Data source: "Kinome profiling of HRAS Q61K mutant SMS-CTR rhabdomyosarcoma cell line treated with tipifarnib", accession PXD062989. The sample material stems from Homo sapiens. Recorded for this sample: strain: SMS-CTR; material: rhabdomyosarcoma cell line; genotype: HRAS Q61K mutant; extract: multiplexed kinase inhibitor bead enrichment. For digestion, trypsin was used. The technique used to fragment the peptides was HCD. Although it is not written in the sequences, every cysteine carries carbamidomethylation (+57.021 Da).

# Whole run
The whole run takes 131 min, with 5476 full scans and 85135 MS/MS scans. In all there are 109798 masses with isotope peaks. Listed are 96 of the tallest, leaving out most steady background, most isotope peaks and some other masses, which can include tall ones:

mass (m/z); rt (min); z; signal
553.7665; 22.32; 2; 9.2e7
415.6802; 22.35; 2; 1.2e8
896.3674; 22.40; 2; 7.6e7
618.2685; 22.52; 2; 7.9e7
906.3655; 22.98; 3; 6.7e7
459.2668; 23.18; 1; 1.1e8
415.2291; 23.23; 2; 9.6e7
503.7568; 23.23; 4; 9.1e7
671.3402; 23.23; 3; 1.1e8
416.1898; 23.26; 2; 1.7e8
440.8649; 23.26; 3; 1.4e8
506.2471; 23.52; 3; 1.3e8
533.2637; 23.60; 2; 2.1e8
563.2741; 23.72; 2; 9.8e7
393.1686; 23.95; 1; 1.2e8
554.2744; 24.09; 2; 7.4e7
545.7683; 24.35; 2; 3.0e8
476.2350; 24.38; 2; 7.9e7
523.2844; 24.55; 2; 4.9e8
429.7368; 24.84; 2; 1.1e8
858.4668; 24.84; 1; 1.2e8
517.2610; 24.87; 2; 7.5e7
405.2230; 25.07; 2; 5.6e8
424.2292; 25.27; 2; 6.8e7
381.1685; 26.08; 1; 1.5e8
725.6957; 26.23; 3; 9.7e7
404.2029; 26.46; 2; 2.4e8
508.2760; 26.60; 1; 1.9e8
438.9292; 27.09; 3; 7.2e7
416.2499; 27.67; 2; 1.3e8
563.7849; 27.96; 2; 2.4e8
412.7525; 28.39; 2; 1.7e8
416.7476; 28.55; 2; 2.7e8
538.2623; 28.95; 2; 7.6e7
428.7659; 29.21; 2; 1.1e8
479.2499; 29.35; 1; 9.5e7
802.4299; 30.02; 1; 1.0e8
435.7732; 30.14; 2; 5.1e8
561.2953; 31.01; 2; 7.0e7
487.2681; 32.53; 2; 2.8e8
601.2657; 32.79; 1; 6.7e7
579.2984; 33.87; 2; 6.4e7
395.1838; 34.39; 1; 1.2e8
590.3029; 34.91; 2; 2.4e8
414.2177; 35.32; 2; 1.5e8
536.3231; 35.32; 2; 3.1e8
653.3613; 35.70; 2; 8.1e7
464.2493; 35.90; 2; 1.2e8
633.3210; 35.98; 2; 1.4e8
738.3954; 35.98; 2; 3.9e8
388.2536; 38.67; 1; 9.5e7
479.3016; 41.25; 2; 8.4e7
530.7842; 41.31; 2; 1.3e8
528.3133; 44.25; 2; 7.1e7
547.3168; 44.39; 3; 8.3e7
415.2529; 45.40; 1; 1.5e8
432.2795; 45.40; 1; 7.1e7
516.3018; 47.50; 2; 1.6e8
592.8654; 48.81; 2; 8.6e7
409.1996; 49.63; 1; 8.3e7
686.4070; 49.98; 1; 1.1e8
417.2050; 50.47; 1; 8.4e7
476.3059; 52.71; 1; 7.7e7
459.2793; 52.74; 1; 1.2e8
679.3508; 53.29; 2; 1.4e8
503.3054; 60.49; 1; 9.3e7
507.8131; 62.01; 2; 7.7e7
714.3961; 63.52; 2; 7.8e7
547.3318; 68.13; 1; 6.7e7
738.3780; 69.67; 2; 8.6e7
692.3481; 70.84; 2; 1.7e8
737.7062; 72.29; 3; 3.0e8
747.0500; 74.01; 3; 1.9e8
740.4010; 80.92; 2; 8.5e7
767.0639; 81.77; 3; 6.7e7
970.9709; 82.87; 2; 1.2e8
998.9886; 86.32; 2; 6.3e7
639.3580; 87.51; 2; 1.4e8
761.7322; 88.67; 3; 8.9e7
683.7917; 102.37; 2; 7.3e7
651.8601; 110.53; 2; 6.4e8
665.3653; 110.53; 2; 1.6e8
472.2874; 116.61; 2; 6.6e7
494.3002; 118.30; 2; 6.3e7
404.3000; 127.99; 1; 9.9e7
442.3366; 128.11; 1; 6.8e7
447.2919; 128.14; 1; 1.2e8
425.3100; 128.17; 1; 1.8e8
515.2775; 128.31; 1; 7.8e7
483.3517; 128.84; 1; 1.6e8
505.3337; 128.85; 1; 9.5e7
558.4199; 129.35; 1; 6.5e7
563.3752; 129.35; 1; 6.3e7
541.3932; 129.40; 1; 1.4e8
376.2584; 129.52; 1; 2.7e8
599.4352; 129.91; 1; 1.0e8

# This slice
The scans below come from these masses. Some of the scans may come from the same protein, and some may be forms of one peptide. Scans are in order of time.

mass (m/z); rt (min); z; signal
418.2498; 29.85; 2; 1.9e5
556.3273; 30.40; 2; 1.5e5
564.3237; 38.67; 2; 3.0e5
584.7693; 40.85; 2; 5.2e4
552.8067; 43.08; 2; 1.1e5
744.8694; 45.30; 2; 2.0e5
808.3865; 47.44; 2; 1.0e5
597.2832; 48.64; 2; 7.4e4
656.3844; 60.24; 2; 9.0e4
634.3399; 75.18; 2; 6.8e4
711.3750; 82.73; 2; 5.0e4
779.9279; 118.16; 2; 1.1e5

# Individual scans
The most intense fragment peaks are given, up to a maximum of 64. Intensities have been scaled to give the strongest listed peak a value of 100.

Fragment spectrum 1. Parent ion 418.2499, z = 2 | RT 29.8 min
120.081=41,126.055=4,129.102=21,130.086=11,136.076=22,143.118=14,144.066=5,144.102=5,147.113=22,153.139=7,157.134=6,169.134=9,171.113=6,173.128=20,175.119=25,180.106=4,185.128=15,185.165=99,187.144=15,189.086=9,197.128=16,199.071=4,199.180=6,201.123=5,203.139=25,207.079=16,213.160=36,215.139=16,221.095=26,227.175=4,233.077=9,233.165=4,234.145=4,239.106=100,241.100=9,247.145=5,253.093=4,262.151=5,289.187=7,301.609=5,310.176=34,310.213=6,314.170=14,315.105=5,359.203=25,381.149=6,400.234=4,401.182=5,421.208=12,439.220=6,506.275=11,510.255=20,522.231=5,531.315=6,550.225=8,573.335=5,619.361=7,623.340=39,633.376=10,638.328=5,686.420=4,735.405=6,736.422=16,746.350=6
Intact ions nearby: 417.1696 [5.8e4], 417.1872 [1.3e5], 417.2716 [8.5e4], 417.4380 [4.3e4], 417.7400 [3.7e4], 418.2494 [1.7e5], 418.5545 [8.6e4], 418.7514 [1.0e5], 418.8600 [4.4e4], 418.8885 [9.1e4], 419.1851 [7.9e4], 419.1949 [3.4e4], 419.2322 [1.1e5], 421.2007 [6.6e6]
Fragment annotation: {"y1-H2O": 129.102, "y1-NH3": 130.086, "immonium Y": 136.076, "y1": 147.113, "a2": 185.165, "b2": 213.160, "y2": 310.176, "internal-LAE": 314.170, "y3-H2O": 421.208, "y3": 439.220, "y4": 510.255, "y5": 623.340, "y6": 736.422}
Proposed peptide: VLLAEYK
Posterior probability: 0.99
Alternatives: none in contention

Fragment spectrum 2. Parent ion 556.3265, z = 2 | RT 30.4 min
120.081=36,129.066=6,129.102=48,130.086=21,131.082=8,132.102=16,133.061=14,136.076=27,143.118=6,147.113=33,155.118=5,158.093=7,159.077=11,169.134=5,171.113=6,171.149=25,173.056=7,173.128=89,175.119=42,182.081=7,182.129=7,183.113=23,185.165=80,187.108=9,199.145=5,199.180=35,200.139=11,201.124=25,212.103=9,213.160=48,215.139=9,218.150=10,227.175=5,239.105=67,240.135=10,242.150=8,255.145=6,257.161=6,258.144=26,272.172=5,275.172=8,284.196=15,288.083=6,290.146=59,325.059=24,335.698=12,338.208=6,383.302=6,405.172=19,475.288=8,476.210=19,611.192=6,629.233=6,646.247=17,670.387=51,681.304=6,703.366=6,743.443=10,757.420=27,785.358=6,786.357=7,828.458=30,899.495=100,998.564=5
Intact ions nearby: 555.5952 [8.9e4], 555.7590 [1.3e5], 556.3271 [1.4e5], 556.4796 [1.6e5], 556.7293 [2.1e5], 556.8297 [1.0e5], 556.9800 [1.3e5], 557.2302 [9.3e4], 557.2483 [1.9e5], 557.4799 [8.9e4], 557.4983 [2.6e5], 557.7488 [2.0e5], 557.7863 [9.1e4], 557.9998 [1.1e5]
Fragment annotation: {"y1-NH3": 158.093, "y1": 175.119, "a2": 185.165, "b2": 213.160, "internal-VAA": 242.150, "y2-NH3": 255.145, "y2": 272.172, "b3": 284.196, "y6 2+": 335.698, "y6": 670.387, "y7": 757.420, "y8": 828.458, "y9": 899.495, "y10": 998.564}
Proposed peptide: LVAASPTLSPR
Posterior probability: 0.99
Alternatives: none in contention

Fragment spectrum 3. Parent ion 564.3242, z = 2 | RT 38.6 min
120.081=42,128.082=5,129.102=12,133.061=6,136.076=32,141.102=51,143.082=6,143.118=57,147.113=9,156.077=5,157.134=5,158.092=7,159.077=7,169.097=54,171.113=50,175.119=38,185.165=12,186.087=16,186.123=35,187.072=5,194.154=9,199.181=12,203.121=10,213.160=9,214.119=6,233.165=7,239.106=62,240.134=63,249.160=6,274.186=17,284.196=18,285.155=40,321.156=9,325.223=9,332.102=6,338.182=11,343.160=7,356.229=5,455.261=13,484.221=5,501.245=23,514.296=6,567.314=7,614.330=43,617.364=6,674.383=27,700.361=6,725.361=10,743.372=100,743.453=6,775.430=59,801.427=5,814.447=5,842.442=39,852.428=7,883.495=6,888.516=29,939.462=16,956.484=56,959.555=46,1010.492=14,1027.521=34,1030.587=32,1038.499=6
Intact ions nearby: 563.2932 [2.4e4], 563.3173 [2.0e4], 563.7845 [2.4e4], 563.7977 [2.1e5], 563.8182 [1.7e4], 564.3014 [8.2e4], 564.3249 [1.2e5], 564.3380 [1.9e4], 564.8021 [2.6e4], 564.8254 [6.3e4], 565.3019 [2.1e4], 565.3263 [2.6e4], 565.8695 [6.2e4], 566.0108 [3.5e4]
Fragment annotation: {"a2": 141.102, "y1-NH3": 158.092, "b2": 169.097, "y1": 175.119, "b3": 240.134, "y2": 274.186, "y5": 617.364, "y6": 674.383, "y7": 775.430, "y8": 888.516, "y9": 959.555, "y10": 1030.587}
Proposed peptide: PAALTGTLEVR
Posterior probability: 0.99
Alternatives: none in contention

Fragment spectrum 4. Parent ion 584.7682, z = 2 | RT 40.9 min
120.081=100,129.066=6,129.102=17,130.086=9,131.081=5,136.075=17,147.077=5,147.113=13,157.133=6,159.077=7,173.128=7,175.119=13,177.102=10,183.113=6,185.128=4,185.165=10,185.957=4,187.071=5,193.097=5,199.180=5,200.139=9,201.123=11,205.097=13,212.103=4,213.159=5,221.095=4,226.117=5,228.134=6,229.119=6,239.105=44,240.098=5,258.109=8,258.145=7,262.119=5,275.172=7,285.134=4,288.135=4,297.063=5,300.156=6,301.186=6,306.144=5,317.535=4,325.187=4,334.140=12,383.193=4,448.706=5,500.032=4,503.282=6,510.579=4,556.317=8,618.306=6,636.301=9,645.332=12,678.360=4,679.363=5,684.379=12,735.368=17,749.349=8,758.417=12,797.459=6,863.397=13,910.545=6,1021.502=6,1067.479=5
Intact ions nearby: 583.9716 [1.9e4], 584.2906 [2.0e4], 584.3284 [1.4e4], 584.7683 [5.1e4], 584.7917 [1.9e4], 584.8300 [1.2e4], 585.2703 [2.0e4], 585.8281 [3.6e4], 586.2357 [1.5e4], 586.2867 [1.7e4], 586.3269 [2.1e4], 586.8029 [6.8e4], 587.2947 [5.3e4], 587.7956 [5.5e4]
Fragment annotation: {"immonium F": 120.081, "y1-H2O": 129.102, "y1-NH3": 130.086, "a2": 131.081, "y1": 147.113, "b2": 159.077, "y2-NH3": 258.145, "y2": 275.172, "b3-H2O": 288.135, "b3": 306.144, "y4": 503.282, "y5": 618.306, "y6": 749.349, "y7": 863.397, "y9": 1067.479}
Proposed peptide: TGFNMDDLQK
Posterior probability: 0.99
Alternatives: none in contention

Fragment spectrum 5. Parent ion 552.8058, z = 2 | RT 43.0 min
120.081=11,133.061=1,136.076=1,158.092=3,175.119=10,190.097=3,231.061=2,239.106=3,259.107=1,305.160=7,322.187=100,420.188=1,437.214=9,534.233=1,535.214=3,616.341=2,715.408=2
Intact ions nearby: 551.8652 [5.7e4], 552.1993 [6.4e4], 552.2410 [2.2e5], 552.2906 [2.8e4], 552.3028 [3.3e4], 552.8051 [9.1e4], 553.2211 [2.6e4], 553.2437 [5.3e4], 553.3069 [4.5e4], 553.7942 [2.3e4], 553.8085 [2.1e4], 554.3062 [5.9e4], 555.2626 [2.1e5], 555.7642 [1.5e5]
Fragment annotation: {"immonium F": 120.081, "y1-NH3": 158.092, "y1": 175.119, "b2-H2O": 259.107, "y5": 616.341, "y6": 715.408}
Proposed peptide: [Acetyl]-SFLVSKPER
Posterior probability: 0.90
Alternatives: none in contention

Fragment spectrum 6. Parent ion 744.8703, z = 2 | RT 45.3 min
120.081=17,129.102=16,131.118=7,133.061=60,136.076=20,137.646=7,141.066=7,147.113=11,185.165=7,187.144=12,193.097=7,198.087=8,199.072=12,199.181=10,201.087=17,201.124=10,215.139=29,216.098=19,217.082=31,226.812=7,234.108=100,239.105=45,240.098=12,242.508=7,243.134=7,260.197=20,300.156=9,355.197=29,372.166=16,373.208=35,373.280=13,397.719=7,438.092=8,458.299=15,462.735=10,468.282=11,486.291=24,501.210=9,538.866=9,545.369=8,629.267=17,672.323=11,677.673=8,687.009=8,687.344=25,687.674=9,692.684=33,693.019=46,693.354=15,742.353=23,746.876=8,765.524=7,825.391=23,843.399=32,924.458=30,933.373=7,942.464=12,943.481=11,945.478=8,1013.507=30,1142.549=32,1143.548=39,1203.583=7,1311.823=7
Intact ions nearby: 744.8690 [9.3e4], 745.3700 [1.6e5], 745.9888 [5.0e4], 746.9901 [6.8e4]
Fragment annotation: {"y1": 133.061, "immonium Y": 136.076, "internal-LT-CO": 187.144, "internal-AE": 201.087, "internal-TV": 201.124, "internal-LT": 215.139, "y2-H2O": 216.098, "y2-NH3": 217.082, "y2": 234.108, "internal-EI": 243.134, "internal-VAE": 300.156, "b3": 372.166, "b8-H2O 2+": 462.735, "b4": 501.210, "b5": 629.267, "b6": 742.353, "b7-H2O": 825.391, "b7": 843.399, "b8-H2O": 924.458, "b8": 942.464, "b9": 1013.507, "b10": 1142.549, "b10 13C": 1143.548}
Proposed peptide: AYHEQLTVAEITN
Posterior probability: 0.99
Alternatives: none in contention

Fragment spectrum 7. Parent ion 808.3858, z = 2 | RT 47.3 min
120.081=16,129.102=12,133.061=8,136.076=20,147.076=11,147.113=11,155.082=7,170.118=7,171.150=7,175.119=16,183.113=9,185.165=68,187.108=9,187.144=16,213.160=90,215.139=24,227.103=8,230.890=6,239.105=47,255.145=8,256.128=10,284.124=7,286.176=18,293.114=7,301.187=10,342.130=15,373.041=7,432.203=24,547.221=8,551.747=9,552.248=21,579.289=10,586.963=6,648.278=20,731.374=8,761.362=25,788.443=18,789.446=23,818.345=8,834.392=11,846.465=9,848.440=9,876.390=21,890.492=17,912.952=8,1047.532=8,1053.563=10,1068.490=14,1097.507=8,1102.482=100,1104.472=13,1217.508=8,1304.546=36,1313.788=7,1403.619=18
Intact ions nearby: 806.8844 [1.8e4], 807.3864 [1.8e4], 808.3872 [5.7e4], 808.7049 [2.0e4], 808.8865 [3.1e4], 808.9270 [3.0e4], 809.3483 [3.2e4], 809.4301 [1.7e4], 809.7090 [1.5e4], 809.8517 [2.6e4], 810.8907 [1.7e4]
Fragment annotation: {"y1": 175.119, "a2": 185.165, "internal-VS": 187.108, "internal-IT-CO": 187.144, "b2": 213.160, "internal-IT": 215.139, "internal-PE": 227.103, "y2-NH3": 255.145, "internal-VVS": 286.176, "internal-DPE": 342.130, "y3": 432.203, "y9 2+": 551.747, "y5": 648.278, "y6": 761.362, "y7": 876.390, "y9": 1102.482, "y10": 1217.508, "y11": 1304.546, "y12": 1403.619}
Proposed peptide: IVVSDPEDITDCPR
Posterior probability: 0.99
Alternatives: none in contention

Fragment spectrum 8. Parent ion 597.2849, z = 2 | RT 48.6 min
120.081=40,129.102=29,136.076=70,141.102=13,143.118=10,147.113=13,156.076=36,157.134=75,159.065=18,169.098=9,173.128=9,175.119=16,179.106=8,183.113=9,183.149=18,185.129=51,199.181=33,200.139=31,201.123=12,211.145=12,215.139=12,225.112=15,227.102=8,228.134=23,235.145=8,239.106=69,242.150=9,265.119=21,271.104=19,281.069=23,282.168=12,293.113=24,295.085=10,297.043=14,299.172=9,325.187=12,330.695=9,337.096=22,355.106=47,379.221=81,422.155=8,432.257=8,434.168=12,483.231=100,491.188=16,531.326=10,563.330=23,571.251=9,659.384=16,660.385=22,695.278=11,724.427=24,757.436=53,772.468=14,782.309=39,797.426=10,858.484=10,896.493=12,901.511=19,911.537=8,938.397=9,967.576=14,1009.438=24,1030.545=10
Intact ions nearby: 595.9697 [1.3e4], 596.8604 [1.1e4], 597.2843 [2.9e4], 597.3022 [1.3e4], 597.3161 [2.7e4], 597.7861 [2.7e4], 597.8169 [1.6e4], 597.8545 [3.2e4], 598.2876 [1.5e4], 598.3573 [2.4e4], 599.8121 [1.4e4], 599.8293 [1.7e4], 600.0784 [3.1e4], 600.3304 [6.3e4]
Fragment annotation: {"immonium F": 120.081, "immonium Y": 136.076, "y1": 156.076, "a2": 157.134, "b2": 185.129, "internal-AGV": 228.134, "internal-IAG": 242.150, "y2": 271.104, "y3": 434.168, "y4": 491.188, "y6": 695.278, "y7": 782.309, "y9": 938.397, "y10": 1009.438}
Proposed peptide: AIAGVSGFGYDH
Posterior probability: 0.99
Alternatives: none in contention

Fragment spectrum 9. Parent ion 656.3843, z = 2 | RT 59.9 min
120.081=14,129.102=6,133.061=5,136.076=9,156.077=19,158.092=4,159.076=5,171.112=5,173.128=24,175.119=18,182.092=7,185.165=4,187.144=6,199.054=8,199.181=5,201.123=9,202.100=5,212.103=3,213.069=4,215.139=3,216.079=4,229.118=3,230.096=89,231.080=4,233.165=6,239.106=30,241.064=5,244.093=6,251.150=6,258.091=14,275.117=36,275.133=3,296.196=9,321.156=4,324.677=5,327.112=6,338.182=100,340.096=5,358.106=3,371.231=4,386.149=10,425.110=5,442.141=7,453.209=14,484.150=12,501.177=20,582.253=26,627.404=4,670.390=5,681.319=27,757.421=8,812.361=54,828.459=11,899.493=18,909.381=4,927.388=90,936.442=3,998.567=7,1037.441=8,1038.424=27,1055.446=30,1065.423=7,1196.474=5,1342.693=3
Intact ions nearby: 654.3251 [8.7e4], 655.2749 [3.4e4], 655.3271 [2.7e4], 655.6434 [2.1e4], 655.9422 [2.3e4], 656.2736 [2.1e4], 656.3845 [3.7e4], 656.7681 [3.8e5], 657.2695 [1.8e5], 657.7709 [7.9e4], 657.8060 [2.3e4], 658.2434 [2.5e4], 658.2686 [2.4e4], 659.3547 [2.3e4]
Relative to scan 2, the neutral mass is about 200.12 Da heavier. Shared peaks include that scan's y1, y6, y7, y8, y9 and y10.
Fragment annotation: {"y1-NH3": 158.092, "a2": 173.128, "y1": 175.119, "b2": 201.123, "b3-H2O": 296.196, "y6": 670.390, "y7": 757.421, "y8": 828.459, "y9": 899.493, "y10": 998.567}
Proposed peptide: LSLVAASPTLSPR
Posterior probability: 0.90
Alternatives: none in contention

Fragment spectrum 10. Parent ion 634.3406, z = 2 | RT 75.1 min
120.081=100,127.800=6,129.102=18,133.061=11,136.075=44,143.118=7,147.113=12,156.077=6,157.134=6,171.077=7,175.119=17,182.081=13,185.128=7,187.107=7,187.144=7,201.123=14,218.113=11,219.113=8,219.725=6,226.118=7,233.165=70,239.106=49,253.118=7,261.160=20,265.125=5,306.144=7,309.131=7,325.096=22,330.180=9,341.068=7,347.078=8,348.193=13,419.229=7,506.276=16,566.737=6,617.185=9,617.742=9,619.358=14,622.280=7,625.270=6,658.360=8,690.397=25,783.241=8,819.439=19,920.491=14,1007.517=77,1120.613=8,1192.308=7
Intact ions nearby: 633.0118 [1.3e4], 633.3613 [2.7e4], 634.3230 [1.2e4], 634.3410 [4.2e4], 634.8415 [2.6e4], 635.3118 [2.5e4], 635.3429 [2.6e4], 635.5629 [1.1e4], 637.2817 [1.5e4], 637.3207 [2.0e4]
Fragment annotation: {"immonium F": 120.081, "internal-AI-CO": 157.134, "y1": 175.119, "internal-AI": 185.128, "internal-LS": 201.123, "a2": 233.165, "b2": 261.160, "b3-H2O": 330.180, "b3": 348.193, "y4": 506.276, "y5": 619.358, "y6": 690.397, "y7": 819.439, "y8": 920.491, "y9": 1007.517, "y10": 1120.613}
Proposed peptide: FLSTEAISIMR
Posterior probability: 0.99
Alternatives: none in contention

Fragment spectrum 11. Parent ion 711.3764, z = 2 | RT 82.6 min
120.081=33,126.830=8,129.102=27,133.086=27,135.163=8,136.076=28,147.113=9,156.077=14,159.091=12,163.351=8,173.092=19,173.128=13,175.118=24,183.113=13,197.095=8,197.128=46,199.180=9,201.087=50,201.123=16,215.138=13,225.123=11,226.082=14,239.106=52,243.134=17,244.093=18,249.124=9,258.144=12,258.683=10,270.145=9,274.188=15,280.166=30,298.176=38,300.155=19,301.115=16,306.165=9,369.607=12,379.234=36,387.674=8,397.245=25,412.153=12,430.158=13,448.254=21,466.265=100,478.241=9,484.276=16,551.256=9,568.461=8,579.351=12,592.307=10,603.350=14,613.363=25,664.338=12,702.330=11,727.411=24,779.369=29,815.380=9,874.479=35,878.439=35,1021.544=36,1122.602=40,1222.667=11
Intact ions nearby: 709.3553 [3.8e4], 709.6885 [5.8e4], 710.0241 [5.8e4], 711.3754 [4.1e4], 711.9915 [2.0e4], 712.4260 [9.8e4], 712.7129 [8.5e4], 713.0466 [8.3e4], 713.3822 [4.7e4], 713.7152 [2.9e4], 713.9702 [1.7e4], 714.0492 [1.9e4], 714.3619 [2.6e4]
Fragment annotation: {"immonium F": 120.081, "a2": 173.092, "y1": 175.118, "b2": 201.087, "b3": 300.155, "y5": 613.363, "y6": 727.411, "y7": 874.479, "y8": 1021.544, "y9": 1122.602}
Proposed peptide: AEVTFFNPVIER
Posterior probability: 0.99
Alternatives: none in contention

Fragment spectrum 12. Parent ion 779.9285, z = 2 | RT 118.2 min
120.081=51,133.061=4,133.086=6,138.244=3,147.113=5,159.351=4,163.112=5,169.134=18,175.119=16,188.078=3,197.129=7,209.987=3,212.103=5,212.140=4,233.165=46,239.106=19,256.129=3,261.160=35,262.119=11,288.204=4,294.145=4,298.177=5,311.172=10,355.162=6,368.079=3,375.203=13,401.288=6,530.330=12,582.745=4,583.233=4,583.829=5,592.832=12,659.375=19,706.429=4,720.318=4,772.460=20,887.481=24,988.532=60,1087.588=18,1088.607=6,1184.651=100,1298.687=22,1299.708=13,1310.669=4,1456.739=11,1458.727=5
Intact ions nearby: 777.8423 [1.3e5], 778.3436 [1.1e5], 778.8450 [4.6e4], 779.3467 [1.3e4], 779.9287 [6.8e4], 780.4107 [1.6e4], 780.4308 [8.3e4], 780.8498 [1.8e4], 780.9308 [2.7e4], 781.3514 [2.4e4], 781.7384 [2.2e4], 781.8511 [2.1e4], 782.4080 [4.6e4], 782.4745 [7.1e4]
Fragment annotation: {"immonium F": 120.081, "internal-PV-CO": 169.134, "y1": 175.119, "internal-PV": 197.129, "internal-NP": 212.103, "a2": 233.165, "b2": 261.160, "internal-FN": 262.119, "y2": 288.204, "internal-PVT": 298.177, "internal-NPV": 311.172, "b3": 375.203, "y3": 401.288, "y4": 530.330, "y10-H2O 2+": 583.829, "y10 2+": 592.832, "y5": 659.375, "y6": 772.460, "y7": 887.481, "y8": 988.532, "y9": 1087.588, "y10": 1184.651, "y11": 1298.687}
Proposed peptide: LFNPVTDIEEIIR
Posterior probability: 0.99
Alternatives: none in contention

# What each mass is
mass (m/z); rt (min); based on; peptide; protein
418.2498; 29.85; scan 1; VLLAEYK; PKN2
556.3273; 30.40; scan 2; LVAASPTLSPR; PKN2
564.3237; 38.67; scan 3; PAALTGTLEVR; PKN2
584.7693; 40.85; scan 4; TGFNMDDLQK; MON2
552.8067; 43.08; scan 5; [Acetyl]-SFLVSKPER; STRADA
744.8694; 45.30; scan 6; AYHEQLTVAEITN; TUBA1C
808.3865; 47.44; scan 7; IVVSDPEDITDCPR; PKN2
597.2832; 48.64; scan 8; AIAGVSGFGYDH; EIF3G
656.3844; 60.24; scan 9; LSLVAASPTLSPR; PKN2
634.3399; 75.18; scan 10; FLSTEAISIMR; PKN2
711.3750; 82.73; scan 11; AEVTFFNPVIER; PKN2
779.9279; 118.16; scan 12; LFNPVTDIEEIIR; SLC25A24

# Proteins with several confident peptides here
- Scans 1, 2, 3, 7, 9, 10 and 11: 7 peptides of Serine/threonine-protein kinase N2 (PKN2, Q16513). These scans cover residues 107-120, 296-308, 324-334, 474-485, 671-677 and 879-889 of its 984 residues.